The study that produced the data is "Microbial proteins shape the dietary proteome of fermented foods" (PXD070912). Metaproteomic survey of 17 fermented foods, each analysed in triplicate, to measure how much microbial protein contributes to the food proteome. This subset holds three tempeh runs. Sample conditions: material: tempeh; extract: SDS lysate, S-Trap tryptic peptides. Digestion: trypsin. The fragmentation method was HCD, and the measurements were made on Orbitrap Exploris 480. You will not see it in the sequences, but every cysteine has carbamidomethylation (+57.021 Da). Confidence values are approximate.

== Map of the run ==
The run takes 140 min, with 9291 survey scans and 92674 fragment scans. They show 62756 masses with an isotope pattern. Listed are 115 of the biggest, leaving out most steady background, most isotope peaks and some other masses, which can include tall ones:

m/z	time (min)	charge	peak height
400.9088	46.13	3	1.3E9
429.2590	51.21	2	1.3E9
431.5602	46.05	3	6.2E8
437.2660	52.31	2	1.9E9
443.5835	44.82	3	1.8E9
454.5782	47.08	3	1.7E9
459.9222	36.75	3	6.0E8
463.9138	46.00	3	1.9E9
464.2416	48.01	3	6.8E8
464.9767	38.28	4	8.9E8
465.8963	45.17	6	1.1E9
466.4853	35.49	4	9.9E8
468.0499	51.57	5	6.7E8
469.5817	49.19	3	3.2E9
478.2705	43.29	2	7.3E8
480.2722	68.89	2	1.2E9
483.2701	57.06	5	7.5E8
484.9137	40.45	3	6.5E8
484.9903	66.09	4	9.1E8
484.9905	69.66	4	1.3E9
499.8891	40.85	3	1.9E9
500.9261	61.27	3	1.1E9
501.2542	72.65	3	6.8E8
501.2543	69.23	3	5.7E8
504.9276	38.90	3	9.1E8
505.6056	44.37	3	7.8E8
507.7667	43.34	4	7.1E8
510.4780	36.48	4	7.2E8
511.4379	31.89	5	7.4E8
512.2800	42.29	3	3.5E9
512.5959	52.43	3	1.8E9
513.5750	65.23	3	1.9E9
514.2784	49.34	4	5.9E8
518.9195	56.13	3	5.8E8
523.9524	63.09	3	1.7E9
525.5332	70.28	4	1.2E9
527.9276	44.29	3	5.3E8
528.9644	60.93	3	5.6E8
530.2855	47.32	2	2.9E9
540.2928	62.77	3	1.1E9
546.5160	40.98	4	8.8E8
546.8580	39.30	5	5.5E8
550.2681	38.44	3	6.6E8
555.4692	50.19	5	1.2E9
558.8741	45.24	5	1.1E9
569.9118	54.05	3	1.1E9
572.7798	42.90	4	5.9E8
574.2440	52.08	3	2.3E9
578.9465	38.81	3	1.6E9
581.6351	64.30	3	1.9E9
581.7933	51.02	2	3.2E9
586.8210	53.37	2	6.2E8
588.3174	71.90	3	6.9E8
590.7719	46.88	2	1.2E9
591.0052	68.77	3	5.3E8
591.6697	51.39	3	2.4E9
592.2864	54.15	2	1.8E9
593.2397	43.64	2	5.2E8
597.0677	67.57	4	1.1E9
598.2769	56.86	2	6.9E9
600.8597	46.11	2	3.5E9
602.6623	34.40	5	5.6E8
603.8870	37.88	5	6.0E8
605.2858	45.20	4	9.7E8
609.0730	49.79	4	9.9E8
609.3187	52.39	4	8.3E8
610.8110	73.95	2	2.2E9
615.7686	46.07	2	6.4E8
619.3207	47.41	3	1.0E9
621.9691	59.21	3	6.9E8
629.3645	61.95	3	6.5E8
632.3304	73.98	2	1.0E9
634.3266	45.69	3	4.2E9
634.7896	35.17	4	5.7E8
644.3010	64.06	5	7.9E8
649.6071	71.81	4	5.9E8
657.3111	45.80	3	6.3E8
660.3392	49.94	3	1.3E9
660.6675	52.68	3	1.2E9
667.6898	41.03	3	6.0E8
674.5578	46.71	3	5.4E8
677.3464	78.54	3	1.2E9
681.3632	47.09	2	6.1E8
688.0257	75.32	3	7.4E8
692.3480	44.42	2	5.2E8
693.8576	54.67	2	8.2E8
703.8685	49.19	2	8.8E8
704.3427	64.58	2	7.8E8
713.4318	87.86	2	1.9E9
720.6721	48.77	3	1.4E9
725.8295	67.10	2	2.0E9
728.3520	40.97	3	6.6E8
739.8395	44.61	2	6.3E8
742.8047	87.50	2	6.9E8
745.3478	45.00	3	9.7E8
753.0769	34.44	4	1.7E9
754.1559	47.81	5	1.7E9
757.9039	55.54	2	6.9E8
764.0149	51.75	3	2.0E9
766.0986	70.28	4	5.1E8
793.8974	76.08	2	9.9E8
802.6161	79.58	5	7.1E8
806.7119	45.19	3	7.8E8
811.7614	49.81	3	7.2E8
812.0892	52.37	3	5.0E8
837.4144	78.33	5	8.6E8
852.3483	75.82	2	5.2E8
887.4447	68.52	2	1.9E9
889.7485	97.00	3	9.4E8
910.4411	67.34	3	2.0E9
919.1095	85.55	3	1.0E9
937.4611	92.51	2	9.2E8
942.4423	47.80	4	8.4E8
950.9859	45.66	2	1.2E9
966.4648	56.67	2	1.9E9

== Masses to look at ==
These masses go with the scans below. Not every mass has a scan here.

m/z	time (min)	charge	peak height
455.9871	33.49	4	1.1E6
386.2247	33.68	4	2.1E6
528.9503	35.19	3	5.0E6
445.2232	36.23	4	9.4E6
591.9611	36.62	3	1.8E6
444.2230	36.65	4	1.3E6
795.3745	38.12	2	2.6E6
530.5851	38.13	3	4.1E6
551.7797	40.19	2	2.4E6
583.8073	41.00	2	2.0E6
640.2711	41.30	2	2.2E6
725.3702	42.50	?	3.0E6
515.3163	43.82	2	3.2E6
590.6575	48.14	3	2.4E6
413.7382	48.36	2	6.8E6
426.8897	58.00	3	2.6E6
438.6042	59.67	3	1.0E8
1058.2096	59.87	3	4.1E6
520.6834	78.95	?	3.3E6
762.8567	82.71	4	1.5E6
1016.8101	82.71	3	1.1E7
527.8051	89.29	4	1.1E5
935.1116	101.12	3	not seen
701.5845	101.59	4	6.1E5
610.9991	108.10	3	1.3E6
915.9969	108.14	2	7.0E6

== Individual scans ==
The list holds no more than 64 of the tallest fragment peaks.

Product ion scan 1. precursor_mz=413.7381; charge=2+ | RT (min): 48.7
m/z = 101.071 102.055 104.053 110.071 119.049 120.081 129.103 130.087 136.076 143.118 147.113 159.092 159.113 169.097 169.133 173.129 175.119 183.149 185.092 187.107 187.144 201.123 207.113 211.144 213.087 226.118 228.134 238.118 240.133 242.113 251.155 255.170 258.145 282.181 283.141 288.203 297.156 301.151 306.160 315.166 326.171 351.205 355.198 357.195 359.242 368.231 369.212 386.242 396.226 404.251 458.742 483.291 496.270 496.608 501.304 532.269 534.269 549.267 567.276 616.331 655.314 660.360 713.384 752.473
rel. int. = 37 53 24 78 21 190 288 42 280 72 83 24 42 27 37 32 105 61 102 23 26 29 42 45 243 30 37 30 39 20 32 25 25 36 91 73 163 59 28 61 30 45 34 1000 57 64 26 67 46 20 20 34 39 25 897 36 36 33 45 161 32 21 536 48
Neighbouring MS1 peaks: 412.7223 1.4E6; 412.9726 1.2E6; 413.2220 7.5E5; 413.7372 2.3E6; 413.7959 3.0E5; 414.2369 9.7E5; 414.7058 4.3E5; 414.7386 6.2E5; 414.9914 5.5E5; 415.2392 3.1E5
Peak assignments:
- y1-H2O, 129.103
- y1-NH3, 130.087
- y1, 147.113
- int. SL-CO, 173.129
- a2, 183.149
- int. PD-CO, 185.092
- int. SL, 201.123
- b2, 211.144
- int. PD, 213.087
- int. GSL-H2O, 240.133
- int. PGS, 242.113
- y5++, 251.155
- int. GSL, 258.145
- b3, 326.171
- int. PGSL, 355.198
- y7++, 357.195
- y4-H2O, 386.242
- y4, 404.251
- y5-H2O, 483.291
- y5, 501.304
- b6-H2O, 549.267
- b6, 567.276
- y6, 616.331
- y7, 713.384
Matches:
#1 IPDPGSLK: 0.90

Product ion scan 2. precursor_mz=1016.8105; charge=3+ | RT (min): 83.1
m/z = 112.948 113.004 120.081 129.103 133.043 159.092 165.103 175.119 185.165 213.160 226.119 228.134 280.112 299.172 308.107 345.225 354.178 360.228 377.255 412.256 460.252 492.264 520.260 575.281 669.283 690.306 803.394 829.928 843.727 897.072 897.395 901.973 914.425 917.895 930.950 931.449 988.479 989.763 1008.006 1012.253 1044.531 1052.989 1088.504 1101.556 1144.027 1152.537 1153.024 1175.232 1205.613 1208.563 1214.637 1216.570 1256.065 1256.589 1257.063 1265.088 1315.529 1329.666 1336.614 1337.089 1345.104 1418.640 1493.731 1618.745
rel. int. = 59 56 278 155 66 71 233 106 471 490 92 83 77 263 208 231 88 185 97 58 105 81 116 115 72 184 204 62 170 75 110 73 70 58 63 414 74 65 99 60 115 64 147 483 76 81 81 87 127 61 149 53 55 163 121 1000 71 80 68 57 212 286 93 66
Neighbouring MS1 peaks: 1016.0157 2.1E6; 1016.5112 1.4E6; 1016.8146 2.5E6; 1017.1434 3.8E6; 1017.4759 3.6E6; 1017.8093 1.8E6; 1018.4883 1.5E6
Peak assignments:
- immonium F, 120.081
- immonium C(cam), 133.043
- y1, 175.119
- a2, 185.165
- b2, 213.160
- int. PQ, 226.119
- int. FC-CO, 280.112
- int. GIQ, 299.172
- int. FC, 308.107
- y3, 345.225
- int. PQQ, 354.178
- b3, 360.228
- int. IGIQ, 412.256
- y4, 460.252
- a4, 492.264
- b4, 520.260
- y5, 575.281
- int. PQQAED, 669.283
- y6, 690.306
- y7, 803.394
- y23+++, 897.072
- y8-NH3, 914.425
- b15++, 917.895
- y16++, 930.950
- y8, 931.449
- y9, 1044.531
- y18++, 1052.989
- y19++, 1088.504
- y10, 1101.556
- y20-NH3++, 1144.027
- y20++, 1152.537
- y11, 1214.637
- y21++, 1216.570
- y22-H2O++, 1256.065
- y22-NH3++, 1256.589
- y22++, 1265.088
- y12, 1329.666
- y23++, 1345.104
- y24++, 1418.640
- y14, 1618.745
Matches:
#1 LVFCPQQAEDNKCEDIGIQIDDDGIR: 0.99

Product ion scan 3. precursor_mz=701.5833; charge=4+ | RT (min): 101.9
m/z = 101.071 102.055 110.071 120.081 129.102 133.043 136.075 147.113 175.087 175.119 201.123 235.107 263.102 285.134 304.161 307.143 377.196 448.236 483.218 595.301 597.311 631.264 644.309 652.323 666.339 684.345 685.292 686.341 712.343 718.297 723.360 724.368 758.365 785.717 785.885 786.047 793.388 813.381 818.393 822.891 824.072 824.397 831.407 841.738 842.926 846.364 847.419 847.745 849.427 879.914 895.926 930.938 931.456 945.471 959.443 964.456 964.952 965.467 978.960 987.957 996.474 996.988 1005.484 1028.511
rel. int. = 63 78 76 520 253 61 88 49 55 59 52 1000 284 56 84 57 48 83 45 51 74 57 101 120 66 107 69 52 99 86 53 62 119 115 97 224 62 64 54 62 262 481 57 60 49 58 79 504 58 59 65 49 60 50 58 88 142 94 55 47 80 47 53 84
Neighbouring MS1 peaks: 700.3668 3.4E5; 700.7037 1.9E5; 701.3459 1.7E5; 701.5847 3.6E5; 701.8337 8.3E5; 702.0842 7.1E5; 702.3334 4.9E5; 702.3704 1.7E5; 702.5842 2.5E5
Peak assignments:
- immonium E, 102.055
- immonium F, 120.081
- y1-H2O, 129.102
- immonium C(cam), 133.043
- y1, 147.113
- int. SI, 201.123
- a2, 235.107
- b2, 263.102
- y2, 307.143
- y11++, 712.343
- y19+++, 785.717
- y12++, 785.885
- y19+++ 13C, 786.047
- y20+++, 824.072
- y21+++, 847.745
- y15++, 964.456
- y15++ 13C, 964.952
- b16++, 978.960
- y16++, 1028.511
Matches:
#1 DFADGELKDELFCIRFPSIENCK: 0.90
Likely co-fragmented peptide: HFLAQSFNTNEDIAEKLQSPDDER (4+), giving y1 175.119, b2 285.134, y2 304.161, b5 597.311, y5 631.264, b6 684.345, y6 718.297, y7 846.364, y8 959.443

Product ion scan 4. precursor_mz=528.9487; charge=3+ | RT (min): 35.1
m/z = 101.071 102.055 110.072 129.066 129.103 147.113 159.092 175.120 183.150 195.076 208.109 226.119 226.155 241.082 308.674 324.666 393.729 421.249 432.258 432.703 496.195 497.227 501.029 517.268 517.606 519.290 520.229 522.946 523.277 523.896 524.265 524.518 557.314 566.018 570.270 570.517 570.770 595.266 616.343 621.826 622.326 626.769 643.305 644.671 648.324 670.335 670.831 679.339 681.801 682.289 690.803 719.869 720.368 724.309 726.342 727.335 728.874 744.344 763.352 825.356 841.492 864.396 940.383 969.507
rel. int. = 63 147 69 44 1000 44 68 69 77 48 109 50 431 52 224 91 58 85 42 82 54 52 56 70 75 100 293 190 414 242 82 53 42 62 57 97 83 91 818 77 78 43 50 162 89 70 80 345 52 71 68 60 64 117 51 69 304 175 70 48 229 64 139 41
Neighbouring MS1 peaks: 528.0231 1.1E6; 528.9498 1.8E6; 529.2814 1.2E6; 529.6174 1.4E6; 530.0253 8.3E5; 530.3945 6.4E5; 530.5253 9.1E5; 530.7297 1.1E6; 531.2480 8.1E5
Peak assignments:
- immonium E, 102.055
- y1, 175.120
- int. PK, 226.155
- y6++, 308.674
- y8++, 421.249
- y4, 432.258
- y5, 519.290
- precursor-H2O+++, 522.946
- precursor-NH3+++, 523.277
- y6, 616.343
- y12++, 621.826
- y12++ 13C, 622.326
- b6, 643.305
- y13-H2O++, 670.335
- y13-NH3++, 670.831
- y13++, 679.339
- y14-H2O++, 719.869
- y14-NH3++, 720.368
- b7-H2O, 726.342
- b7-NH3, 727.335
- y14++, 728.874
- y8, 841.492
- b9, 969.507
Matches:
#1 KVDENGTPKPSSLGR: 0.99

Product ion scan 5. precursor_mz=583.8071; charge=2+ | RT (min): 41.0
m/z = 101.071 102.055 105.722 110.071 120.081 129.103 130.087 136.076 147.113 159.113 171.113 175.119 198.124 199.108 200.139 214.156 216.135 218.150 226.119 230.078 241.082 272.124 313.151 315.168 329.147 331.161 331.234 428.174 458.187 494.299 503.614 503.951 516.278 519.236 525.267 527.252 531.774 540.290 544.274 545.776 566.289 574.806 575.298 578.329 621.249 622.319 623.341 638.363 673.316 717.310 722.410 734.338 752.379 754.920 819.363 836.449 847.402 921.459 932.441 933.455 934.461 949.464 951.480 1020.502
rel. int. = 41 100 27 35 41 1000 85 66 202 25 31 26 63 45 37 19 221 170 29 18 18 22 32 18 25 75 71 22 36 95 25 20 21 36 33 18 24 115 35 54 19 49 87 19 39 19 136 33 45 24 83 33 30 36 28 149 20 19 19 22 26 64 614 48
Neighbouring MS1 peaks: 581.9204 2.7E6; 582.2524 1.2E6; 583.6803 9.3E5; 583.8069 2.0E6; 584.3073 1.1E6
Peak assignments:
- immonium E, 102.055
- y1-H2O, 129.103
- y1-NH3, 130.087
- immonium Y, 136.076
- y1, 147.113
- b2-H2O, 198.124
- b2-NH3, 199.108
- y2-H2O, 200.139
- b2, 216.135
- y2, 218.150
- int. DN, 230.078
- b3-H2O, 313.151
- int. DNV, 329.147
- b3, 331.161
- y3, 331.234
- b4-NH3, 428.174
- int. DNVE, 458.187
- y4, 494.299
- a5, 516.278
- b5-NH3, 527.252
- y9-NH3++, 531.774
- y9++, 540.290
- b5, 544.274
- precursor-H2O++, 574.806
- precursor-NH3++, 575.298
- y5, 623.341
- b6, 673.316
- y6, 722.410
- y7, 836.449
- b8-NH3, 932.441
- y8-NH3, 934.461
- b8, 949.464
- y8, 951.480
- b9, 1020.502
Matches:
#1 SKDNVEYLAK: 0.99

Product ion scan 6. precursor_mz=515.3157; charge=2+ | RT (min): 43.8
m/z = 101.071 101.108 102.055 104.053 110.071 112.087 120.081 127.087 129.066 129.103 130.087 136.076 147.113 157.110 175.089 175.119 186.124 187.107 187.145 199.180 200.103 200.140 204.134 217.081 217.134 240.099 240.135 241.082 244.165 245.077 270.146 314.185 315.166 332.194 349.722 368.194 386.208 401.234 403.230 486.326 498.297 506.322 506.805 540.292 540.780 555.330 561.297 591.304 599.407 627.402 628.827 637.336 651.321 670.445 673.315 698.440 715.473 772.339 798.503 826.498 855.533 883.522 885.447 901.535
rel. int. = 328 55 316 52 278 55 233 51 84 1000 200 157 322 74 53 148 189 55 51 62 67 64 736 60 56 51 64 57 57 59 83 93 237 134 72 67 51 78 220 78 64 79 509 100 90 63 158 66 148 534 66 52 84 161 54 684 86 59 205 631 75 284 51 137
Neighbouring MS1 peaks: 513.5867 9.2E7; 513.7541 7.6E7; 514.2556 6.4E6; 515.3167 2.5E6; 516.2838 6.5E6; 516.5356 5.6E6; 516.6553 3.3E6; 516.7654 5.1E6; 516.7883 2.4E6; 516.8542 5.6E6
Peak assignments:
- immonium Q, 101.071
- immonium K, 101.108
- immonium M, 104.053
- immonium R-NH3, 112.087
- y1-H2O, 129.103
- y1-NH3, 130.087
- y1, 147.113
- y2-H2O, 186.124
- y2-NH3, 187.107
- int. AQ, 200.103
- y2, 204.134
- y3-H2O, 314.185
- y3-NH3, 315.166
- y3, 332.194
- b6++, 349.722
- y4-NH3, 386.208
- b3, 401.234
- y4, 403.230
- precursor-NH3++, 506.805
- a5, 599.407
- b5, 627.402
- a6, 670.445
- b6, 698.440
- a7, 798.503
- b7, 826.498
- b8, 883.522
Matches:
#1 RMIIIAQGK: 0.99

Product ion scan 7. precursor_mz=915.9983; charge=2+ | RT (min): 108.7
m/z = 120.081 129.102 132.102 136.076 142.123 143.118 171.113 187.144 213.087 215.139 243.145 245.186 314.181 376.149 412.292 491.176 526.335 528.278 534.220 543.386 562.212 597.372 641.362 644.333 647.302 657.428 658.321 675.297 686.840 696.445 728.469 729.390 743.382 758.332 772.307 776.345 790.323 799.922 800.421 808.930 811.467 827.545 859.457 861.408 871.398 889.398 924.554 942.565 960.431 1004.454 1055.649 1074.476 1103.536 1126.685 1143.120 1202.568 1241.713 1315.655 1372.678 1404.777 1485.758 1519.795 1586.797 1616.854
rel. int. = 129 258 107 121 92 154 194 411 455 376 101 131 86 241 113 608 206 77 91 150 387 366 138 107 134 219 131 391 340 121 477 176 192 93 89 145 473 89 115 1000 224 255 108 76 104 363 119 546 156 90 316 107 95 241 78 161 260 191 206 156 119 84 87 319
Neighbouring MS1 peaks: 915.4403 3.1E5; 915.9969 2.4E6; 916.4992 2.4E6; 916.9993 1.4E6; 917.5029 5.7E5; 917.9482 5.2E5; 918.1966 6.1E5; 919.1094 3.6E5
Peak assignments:
- y1, 132.102
- immonium Y, 136.076
- int. VA-CO, 143.118
- int. VA, 171.113
- a2, 187.144
- int. PD, 213.087
- b2, 215.139
- int. NK, 243.145
- y2, 245.186
- int. ANK, 314.181
- int. PDY, 376.149
- int. KIGI, 412.292
- int. PDYD, 491.176
- y5, 543.386
- int. PDYDA, 562.212
- y6, 657.428
- int. PDYDAL, 675.297
- y7, 728.469
- b7-H2O, 758.332
- b7, 776.345
- y15-H2O++, 799.922
- y15-NH3++, 800.421
- y15++, 808.930
- y8, 827.545
- y16++, 859.457
- y9-H2O, 924.554
- y9, 942.565
- b9, 1004.454
- y10, 1055.649
- b10, 1103.536
- y11, 1126.685
- y12, 1241.713
- y13, 1404.777
- y14, 1519.795
- b15, 1586.797
- y15, 1616.854
Matches:
#1 LTPDYDALDVANKIGII: 0.99

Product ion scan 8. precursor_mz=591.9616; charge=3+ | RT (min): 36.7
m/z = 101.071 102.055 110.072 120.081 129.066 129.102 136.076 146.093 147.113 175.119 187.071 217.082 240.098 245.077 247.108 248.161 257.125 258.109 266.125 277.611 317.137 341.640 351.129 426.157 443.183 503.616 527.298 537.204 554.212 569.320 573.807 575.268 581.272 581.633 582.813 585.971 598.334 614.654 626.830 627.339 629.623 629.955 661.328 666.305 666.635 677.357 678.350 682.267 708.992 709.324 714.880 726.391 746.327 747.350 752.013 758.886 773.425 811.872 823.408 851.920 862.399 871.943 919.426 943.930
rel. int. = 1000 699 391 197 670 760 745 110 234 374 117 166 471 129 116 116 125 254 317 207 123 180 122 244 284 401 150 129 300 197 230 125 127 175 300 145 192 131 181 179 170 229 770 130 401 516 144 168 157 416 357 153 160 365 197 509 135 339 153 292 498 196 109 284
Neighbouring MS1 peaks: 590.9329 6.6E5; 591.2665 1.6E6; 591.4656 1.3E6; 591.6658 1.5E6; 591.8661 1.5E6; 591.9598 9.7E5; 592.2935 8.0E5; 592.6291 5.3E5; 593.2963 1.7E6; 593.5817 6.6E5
Peak assignments:
- a2, 101.071
- immonium E, 102.055
- b2, 129.066
- y1-H2O, 129.102
- immonium Y, 136.076
- y1, 147.113
- b3-H2O, 240.098
- y2, 248.161
- b3, 258.109
- y10++, 569.320
- y11++, 626.830
- y12++, 677.357
- y13++, 758.886
- y14++, 823.408
- y15++, 851.920
Matches:
#1 AGEYTDYAAQKAKETK: 0.99

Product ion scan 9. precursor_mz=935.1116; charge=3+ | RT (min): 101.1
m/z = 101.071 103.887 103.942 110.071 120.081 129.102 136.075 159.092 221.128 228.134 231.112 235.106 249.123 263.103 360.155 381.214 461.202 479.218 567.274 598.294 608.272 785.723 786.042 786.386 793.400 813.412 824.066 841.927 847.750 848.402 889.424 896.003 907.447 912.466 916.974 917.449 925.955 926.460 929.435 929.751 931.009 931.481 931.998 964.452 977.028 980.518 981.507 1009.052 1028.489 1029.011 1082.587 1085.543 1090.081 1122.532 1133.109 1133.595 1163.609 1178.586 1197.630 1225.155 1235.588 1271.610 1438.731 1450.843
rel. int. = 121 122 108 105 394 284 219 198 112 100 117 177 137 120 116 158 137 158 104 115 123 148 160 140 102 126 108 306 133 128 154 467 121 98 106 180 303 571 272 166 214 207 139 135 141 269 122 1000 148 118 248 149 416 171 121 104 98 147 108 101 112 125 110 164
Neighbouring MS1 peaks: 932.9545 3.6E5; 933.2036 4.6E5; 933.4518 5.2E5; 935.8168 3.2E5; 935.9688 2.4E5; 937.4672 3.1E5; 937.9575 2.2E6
Same neutral mass as scan 3, at another charge. The peaks in common include that scan's b2, y15++, y16++ and y20+++.
Peak assignments:
- immonium F, 120.081
- y1-H2O, 129.102
- a2, 235.106
- b2, 263.103
- y9-NH3++, 567.274
- b11-H2O++, 608.272
- y20+++, 824.066
- precursor-NH3+++, 929.435
- y15++, 964.452
- y16++, 1028.489
- y20++, 1235.588
Matches:
#1 DFADGELKDELFCIRFPSIENCK: 0.60

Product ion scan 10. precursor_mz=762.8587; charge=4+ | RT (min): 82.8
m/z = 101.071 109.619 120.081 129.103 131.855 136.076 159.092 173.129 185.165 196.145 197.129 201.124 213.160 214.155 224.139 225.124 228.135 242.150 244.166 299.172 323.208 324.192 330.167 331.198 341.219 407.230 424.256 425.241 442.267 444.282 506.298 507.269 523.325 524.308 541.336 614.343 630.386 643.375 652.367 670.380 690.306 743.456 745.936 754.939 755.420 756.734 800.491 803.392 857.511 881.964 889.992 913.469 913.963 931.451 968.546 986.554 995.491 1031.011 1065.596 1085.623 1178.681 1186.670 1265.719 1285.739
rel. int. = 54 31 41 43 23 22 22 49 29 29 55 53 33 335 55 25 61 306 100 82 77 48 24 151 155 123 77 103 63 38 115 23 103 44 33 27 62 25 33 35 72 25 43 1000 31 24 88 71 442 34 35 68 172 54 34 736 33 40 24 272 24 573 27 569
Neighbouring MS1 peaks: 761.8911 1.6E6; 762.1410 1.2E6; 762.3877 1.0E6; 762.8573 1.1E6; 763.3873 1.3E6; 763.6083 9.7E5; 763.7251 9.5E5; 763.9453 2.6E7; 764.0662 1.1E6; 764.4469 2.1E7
The same neutral mass as scan 2, in a different charge state and at about the same time. Recurring here: that scan's b2, y6, y7 and y8.
Peak assignments:
- immonium Q, 101.071
- immonium F, 120.081
- a2, 185.165
- b2, 213.160
- y6, 690.306
- y7, 803.392
- y8, 931.451
Matches:
#1 LVFCPQQAEDNKCEDIGIQIDDDGIR: 0.60

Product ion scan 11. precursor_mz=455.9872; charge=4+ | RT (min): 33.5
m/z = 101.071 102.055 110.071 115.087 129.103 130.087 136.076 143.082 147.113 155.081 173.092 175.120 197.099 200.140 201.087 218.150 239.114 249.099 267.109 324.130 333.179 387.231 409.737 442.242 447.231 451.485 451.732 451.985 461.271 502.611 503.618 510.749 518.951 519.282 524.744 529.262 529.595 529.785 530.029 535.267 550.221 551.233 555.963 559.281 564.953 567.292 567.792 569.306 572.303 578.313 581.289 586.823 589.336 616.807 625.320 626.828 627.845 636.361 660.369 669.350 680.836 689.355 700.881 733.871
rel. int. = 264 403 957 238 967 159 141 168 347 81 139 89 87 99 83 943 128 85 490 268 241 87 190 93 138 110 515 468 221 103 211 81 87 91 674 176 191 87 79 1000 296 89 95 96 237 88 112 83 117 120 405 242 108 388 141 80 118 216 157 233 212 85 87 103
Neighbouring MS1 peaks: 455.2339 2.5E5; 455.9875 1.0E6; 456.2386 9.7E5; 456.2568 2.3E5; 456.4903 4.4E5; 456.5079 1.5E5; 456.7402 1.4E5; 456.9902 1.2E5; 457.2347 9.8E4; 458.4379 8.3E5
Peak assignments:
- immonium Q, 101.071
- immonium E, 102.055
- immonium H, 110.071
- y1-H2O, 129.103
- y1-NH3, 130.087
- y1, 147.113
- int. GP, 155.081
- y2-H2O, 200.140
- y2, 218.150
- a2, 239.114
- b2-H2O, 249.099
- b2, 267.109
- b3, 324.130
- y3, 333.179
- y7++, 387.231
- precursor-H2O++++, 451.485
- precursor-NH3++++, 451.732
- precursor-NH3++++ 13C, 451.985
- y4, 461.271
- y14+++, 518.951
- y14+++ 13C, 519.282
- b9++, 524.744
- b14+++, 535.267
- b5, 550.221
- y5-NH3, 572.303
- y10-NH3++, 578.313
- b10++, 581.289
- y10++, 586.823
- y5, 589.336
- b11++, 616.807
- y11-NH3++, 627.845
- y11++, 636.361
- y6, 660.369
- b12++, 680.836
- y12++, 700.881
Matches:
#1 HEGPEVNREIAQKDAK: 0.99

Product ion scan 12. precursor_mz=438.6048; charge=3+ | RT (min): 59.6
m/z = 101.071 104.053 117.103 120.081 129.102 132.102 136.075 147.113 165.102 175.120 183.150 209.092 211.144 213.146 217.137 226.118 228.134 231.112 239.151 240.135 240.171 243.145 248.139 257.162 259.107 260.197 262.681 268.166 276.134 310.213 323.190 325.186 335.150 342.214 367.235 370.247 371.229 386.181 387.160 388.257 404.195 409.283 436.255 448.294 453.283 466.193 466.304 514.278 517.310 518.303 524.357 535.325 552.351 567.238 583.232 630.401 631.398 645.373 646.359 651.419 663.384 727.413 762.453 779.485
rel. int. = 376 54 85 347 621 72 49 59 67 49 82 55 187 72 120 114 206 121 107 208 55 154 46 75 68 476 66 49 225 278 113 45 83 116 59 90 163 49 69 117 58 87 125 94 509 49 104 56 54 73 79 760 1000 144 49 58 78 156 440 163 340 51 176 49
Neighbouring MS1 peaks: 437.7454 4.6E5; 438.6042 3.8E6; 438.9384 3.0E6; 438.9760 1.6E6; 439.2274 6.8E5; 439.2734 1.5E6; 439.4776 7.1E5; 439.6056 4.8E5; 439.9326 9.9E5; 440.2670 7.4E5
Peak assignments: no ion series assigned
Matches: unassigned

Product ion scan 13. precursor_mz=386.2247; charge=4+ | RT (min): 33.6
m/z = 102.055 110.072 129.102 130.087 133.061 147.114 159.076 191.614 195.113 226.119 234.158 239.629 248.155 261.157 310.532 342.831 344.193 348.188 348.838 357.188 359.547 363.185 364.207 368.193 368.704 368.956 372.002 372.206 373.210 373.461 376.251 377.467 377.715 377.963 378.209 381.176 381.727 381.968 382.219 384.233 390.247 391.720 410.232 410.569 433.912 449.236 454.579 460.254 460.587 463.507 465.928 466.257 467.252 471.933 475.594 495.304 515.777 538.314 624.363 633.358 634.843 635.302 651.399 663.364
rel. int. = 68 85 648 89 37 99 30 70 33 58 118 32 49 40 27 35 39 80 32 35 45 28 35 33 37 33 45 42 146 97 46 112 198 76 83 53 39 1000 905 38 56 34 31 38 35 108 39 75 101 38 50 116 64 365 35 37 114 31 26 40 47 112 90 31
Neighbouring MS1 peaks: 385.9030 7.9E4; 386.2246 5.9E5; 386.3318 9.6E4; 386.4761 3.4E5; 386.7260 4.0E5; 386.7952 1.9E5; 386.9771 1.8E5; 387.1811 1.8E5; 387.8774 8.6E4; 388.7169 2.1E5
Peak assignments:
- immonium E, 102.055
- y1-H2O, 129.102
- y1-NH3, 130.087
- y1, 147.114
- b3-NH3++, 191.614
- b2-NH3, 226.119
- b4-NH3++, 248.155
- y2, 261.157
- y10+++, 344.193
- y3, 348.188
- precursor-H2O++++, 381.727
- precursor-NH3++++, 381.968
- b3-NH3, 382.219
- int. NRL, 384.233
- b7++, 390.247
- y12+++, 433.912
- y4, 449.236
- b13+++, 465.928
- y9++, 467.252
- y13+++, 471.933
- b4-NH3, 495.304
- y10++, 515.777
- b10-H2O++, 538.314
- y6, 635.302
Matches:
#1 KNRLPGLKGETSNK: 0.99

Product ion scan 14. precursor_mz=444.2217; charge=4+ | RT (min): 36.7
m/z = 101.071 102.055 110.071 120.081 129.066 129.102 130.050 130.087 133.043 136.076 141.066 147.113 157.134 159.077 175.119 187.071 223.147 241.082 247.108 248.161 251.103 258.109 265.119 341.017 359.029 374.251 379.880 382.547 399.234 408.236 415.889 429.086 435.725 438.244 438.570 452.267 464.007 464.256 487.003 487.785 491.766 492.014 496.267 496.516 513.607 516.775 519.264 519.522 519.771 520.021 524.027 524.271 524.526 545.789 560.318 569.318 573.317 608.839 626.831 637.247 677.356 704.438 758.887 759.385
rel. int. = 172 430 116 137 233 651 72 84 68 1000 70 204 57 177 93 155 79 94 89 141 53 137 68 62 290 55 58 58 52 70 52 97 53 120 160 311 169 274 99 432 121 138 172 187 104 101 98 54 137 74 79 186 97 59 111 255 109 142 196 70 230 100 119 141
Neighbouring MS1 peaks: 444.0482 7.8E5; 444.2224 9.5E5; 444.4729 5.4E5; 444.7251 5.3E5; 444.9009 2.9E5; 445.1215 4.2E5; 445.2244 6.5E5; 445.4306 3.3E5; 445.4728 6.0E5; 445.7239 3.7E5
The same neutral mass as scan 8, in a different charge state and at about the same time. The peaks in common include scan 8's b2, b3, y1, y2, y10++, y11++, y12++ and y13++.
Peak assignments:
- a2, 101.071
- immonium E, 102.055
- b2, 129.066
- y1-H2O, 129.102
- y1-NH3, 130.087
- immonium Y, 136.076
- y1, 147.113
- y2, 248.161
- b3, 258.109
- y10+++, 379.880
- int. AAQK, 399.234
- y7-NH3++, 408.236
- y8++, 452.267
- y9++, 487.785
- y10-H2O++, 560.318
- y10++, 569.318
- y11++, 626.831
- b6, 637.247
- y12++, 677.356
- y6, 704.438
- y13++, 758.887
- y13++ 13C, 759.385
Matches:
#1 AGEYTDYAAQKAKETK: 0.99

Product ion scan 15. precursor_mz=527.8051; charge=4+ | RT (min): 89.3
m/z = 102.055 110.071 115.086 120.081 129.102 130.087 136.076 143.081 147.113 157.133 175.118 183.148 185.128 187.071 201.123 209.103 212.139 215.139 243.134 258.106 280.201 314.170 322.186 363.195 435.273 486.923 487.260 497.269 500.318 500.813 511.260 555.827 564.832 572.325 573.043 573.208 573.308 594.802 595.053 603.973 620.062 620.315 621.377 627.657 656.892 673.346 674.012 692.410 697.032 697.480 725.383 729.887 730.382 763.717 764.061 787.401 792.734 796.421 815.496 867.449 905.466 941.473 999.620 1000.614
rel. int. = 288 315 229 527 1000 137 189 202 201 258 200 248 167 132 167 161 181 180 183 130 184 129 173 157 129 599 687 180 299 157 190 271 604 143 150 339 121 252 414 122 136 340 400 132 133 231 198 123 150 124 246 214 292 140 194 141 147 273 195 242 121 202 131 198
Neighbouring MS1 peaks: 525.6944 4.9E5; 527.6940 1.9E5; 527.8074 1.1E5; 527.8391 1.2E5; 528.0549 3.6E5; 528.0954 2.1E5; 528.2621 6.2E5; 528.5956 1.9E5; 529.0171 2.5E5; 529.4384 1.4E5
Peak assignments:
- immonium E, 102.055
- a2, 115.086
- y1-H2O, 129.102
- y1-NH3, 130.087
- b2, 143.081
- y1, 147.113
- int. DAA, 258.106
- int. AIE, 314.170
- b7++, 363.195
- b5, 497.269
- y9++, 500.318
- y10-H2O++, 555.827
- y10++, 564.832
- y11++, 621.377
- y12++, 656.892
- y13++, 692.410
- b7, 725.383
- b8, 796.421
- y7, 815.496
- b9, 867.449
- y9, 999.620
Matches:
#1 AAKPEIDAAIEALNALKLEK: 0.90

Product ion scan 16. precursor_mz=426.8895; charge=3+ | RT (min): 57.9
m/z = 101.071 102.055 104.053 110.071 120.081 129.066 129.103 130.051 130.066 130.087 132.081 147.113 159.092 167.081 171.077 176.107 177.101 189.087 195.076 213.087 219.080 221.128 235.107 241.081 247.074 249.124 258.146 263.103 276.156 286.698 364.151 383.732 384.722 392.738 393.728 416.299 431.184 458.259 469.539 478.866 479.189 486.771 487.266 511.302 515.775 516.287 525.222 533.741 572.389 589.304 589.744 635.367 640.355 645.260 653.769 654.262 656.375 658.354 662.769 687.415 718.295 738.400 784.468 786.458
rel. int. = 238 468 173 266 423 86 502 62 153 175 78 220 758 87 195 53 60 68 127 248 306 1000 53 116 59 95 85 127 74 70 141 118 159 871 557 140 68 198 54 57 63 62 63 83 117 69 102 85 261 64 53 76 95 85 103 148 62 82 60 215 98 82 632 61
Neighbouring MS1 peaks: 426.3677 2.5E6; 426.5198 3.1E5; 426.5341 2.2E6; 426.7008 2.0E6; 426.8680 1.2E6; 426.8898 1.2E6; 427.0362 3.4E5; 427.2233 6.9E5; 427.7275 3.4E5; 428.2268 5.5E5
Peak assignments:
- immonium M, 104.053
- immonium F, 120.081
- y1-H2O, 129.103
- y1-NH3, 130.087
- y1, 147.113
- int. PD, 213.087
- int. DM-CO, 219.080
- a2, 221.128
- int. FD-CO, 235.107
- int. DM, 247.074
- b2, 249.124
- int. FD, 263.103
- y5++, 286.698
- b3, 364.151
- y7-H2O++, 383.732
- y7++, 392.738
- y3, 416.299
- y8++, 458.259
- y9++, 515.775
- y5, 572.389
- y10++, 589.304
- y6, 687.415
- y7, 784.468
Matches:
#1 TFDMPDGVIRK: 0.99

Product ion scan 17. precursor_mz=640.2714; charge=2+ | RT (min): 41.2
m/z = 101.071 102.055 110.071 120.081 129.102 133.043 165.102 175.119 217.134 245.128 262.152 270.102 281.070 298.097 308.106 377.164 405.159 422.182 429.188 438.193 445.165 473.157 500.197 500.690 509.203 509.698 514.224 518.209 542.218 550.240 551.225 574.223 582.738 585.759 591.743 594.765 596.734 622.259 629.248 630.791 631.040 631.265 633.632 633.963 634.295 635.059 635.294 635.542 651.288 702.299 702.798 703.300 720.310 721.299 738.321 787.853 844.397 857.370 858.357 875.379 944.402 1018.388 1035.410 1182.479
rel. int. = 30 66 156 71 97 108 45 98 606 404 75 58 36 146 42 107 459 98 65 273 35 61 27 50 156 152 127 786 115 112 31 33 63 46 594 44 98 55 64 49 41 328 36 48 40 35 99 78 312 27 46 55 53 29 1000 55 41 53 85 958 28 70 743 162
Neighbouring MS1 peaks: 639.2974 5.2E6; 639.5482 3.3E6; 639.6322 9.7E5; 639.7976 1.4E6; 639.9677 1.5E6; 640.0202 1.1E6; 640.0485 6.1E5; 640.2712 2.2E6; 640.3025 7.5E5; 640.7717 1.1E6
Peak assignments:
- immonium Q, 101.071
- immonium H, 110.071
- immonium F, 120.081
- immonium C(cam), 133.043
- y1, 175.119
- a2, 217.134
- b2, 245.128
- y2, 262.152
- int. CH-CO, 270.102
- int. CH, 298.097
- int. FC, 308.106
- a3, 377.164
- b3, 405.159
- y3, 422.182
- y7-H2O++, 429.188
- y7++, 438.193
- int. FCH, 445.165
- b8-H2O++, 500.690
- y8-H2O++, 509.203
- b8++, 509.698
- a4, 514.224
- y8++, 518.209
- b4, 542.218
- y4, 550.240
- y9-H2O++, 582.738
- y9++, 591.743
- b5, 629.248
- precursor-H2O++, 631.265
- y5, 651.288
- y6-H2O, 720.310
- y6-NH3, 721.299
- y6, 738.321
- y7-H2O, 857.370
- b7, 858.357
- y7, 875.379
- b8, 1018.388
- y8, 1035.410
- y9, 1182.479
Matches:
#1 PFCHSTQCSR: 0.99

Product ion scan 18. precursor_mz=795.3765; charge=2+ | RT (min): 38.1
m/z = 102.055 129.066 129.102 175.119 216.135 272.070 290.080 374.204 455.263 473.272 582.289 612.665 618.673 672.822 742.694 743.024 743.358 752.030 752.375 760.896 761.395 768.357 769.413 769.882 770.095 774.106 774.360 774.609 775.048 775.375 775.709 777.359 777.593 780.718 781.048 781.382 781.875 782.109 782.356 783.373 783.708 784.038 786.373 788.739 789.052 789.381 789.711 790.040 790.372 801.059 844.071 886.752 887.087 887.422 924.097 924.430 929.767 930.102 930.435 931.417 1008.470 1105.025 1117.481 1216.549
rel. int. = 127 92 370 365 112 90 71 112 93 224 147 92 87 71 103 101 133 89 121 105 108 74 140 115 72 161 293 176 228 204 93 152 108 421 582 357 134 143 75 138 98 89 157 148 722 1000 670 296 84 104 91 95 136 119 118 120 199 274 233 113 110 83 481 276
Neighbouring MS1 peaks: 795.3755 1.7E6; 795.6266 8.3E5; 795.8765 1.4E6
Peak assignments:
- immonium E, 102.055
- y1-H2O, 129.102
- b4, 374.204
- b5-H2O, 455.263
- b5, 473.272
- y5, 582.289
- y12++, 672.822
- y7, 768.357
- precursor-H2O++, 786.373
- y8, 931.417
- b10, 1008.470
- y10, 1117.481
- y11, 1216.549
Matches:
#1 TGSKVGEYADYGSQK: 0.90

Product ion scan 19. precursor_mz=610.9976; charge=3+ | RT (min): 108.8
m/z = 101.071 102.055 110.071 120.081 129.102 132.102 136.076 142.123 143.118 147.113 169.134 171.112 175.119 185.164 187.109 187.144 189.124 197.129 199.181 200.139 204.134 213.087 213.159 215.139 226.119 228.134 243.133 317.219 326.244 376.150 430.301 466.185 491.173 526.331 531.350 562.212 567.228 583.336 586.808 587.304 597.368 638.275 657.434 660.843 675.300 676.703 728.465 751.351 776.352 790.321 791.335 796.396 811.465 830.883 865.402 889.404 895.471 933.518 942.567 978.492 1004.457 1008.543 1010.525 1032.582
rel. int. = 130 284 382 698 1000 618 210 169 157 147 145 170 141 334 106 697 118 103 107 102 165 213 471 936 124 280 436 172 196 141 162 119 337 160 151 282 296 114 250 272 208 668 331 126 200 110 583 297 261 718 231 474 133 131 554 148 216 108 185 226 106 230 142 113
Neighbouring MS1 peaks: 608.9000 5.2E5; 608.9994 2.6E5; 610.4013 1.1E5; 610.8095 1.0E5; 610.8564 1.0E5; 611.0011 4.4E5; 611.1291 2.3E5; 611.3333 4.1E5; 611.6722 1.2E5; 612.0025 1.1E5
Same neutral mass as scan 7, in a different charge state and at about the same time. The peaks in common include that scan's b2, b7, b9, y1, y6, y7 and y9.
Peak assignments:
- y1, 132.102
- immonium Y, 136.076
- a2, 187.144
- b2-H2O, 197.129
- b2, 215.139
- int. PDY, 376.150
- int. PDYDA, 562.212
- y6, 657.434
- int. PDYDAL, 675.300
- y7, 728.465
- b7, 776.352
- y9, 942.567
- b9, 1004.457
Matches:
#1 LTPDYDALDVANKIGII: 0.90

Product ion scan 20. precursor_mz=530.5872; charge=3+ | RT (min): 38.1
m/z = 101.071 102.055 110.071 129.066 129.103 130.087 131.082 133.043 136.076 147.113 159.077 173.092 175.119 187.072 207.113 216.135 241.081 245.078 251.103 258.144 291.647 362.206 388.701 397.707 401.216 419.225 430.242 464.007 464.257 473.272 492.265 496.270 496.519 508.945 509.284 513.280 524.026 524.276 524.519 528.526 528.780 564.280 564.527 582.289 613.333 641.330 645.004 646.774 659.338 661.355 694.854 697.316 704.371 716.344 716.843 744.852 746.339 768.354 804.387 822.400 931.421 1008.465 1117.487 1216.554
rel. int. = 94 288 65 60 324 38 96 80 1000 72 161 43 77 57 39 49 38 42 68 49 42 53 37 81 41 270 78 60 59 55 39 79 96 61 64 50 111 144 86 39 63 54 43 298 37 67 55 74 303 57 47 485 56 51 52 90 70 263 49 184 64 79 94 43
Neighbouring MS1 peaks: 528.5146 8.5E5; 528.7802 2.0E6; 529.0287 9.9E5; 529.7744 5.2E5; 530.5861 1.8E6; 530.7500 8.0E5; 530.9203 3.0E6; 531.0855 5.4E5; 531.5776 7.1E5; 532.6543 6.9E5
Same neutral mass as scan 18, at another charge and at about the same time. Recurring here: that scan's b5, b10, y5, y7, y8, y10 and y11.
Peak assignments:
- immonium Q, 101.071
- immonium E, 102.055
- y1-H2O, 129.103
- y1-NH3, 130.087
- a2, 131.082
- immonium Y, 136.076
- y1, 147.113
- b2, 159.077
- y3-NH3++, 173.092
- int. GE, 187.072
- int. SK, 216.135
- y2-NH3, 258.144
- y5++, 291.647
- y3, 362.206
- y4-H2O, 401.216
- y4, 419.225
- b5, 473.272
- y5-H2O, 564.280
- y5, 582.289
- b7-H2O, 641.330
- b7, 659.338
- y6, 697.316
- y13++, 716.344
- y13++ 13C, 716.843
- y14++, 744.852
- y7, 768.354
- b8-H2O, 804.387
- b8, 822.400
- y8, 931.421
- b10, 1008.465
- y10, 1117.487
- y11, 1216.554
Matches:
#1 TGSKVGEYADYGSQK: 0.99

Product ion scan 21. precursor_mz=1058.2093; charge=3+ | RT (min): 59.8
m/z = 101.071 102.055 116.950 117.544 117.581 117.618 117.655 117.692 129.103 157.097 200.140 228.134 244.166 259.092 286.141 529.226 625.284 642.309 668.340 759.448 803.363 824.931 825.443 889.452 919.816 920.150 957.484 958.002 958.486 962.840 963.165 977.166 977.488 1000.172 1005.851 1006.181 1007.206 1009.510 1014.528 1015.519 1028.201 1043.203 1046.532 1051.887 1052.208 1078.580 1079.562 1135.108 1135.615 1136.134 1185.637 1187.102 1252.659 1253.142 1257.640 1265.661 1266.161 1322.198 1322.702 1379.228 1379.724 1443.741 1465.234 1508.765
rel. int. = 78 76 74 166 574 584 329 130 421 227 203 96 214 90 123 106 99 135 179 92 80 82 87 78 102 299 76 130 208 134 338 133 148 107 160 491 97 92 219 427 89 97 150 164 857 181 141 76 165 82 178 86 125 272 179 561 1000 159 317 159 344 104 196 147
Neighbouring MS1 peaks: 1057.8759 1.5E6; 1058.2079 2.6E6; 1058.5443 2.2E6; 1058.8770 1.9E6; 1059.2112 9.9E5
Peak assignments: no ion series assigned
Matches: no peptide assigned

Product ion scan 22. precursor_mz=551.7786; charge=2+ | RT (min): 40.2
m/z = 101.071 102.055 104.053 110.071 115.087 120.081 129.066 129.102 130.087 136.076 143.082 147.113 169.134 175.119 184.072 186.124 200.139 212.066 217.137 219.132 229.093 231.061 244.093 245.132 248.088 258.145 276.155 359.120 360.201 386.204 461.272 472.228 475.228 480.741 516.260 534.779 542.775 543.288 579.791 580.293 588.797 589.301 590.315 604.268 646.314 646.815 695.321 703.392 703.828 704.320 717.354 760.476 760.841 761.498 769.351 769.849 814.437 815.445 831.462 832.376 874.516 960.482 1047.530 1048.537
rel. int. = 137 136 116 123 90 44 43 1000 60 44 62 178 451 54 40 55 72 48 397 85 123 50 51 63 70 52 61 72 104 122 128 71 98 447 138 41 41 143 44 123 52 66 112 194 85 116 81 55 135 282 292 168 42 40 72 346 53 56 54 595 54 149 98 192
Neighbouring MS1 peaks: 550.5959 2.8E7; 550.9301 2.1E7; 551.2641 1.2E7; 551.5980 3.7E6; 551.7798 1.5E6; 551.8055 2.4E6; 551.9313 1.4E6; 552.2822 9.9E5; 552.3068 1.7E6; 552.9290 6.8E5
Peak assignments:
- immonium E, 102.055
- a2, 115.087
- b2, 143.082
- y1, 175.119
- y3, 360.201
- b4, 386.204
- y8-NH3++, 472.228
- y4, 475.228
- y8++, 480.741
- y9++, 516.260
- precursor-H2O++, 542.775
- y5, 604.268
- y6, 717.354
- y7, 832.376
- y8, 960.482
Matches:
#1 AAKDLEDANR: 0.99

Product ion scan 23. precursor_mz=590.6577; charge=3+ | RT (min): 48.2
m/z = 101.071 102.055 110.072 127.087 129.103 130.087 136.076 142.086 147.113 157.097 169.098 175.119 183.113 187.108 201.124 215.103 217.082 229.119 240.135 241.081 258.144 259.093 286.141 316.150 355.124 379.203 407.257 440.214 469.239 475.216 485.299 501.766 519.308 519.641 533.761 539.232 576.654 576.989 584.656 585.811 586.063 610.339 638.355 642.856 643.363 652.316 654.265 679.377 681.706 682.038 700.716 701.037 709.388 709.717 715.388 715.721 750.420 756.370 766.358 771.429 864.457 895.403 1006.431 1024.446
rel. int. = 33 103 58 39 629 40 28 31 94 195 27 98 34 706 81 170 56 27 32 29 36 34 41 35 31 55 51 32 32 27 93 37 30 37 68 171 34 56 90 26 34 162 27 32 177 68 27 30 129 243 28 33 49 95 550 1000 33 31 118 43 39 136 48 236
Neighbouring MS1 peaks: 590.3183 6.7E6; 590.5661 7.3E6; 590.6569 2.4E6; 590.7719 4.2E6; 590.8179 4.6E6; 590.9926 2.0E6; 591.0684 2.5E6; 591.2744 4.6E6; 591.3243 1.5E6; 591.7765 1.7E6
Peak assignments:
- immonium Q, 101.071
- a1, 102.055
- immonium H, 110.072
- y1-H2O, 129.103
- y1-NH3, 130.087
- immonium Y, 136.076
- y1, 147.113
- a2, 201.124
- b2, 229.119
- y2-NH3, 258.144
- b9-H2O++, 501.766
- precursor-H2O+++, 584.656
- b6-H2O, 638.355
- y12++, 642.856
- y6, 679.377
- y7, 750.420
- y14++, 771.429
- y8, 864.457
Matches:
#1 EVEKLGLHNAGYLAQK: 0.90

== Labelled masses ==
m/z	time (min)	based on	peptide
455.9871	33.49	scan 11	HEGPEVNREIAQKDAK
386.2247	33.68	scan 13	KNRLPGLKGETSNK
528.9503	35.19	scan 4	KVDENGTPKPSSLGR
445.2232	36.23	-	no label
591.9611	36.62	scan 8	AGEYTDYAAQKAKETK
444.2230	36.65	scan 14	AGEYTDYAAQKAKETK
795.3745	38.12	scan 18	TGSKVGEYADYGSQK
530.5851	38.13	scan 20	TGSKVGEYADYGSQK
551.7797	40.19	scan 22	AAKDLEDANR
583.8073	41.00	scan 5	SKDNVEYLAK
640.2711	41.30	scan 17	PFCHSTQCSR
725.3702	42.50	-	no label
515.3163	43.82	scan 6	RMIIIAQGK
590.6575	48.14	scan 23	EVEKLGLHNAGYLAQK
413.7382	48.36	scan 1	IPDPGSLK
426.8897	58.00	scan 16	TFDMPDGVIRK
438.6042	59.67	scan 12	no label
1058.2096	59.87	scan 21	no label
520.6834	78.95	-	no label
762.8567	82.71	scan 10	LVFCPQQAEDNKCEDIGIQIDDDGIR (uncertain)
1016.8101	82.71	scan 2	LVFCPQQAEDNKCEDIGIQIDDDGIR
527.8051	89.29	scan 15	AAKPEIDAAIEALNALKLEK
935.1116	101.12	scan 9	DFADGELKDELFCIRFPSIENCK (uncertain)
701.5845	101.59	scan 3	DFADGELKDELFCIRFPSIENCK
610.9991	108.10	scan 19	LTPDYDALDVANKIGII
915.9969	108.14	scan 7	LTPDYDALDVANKIGII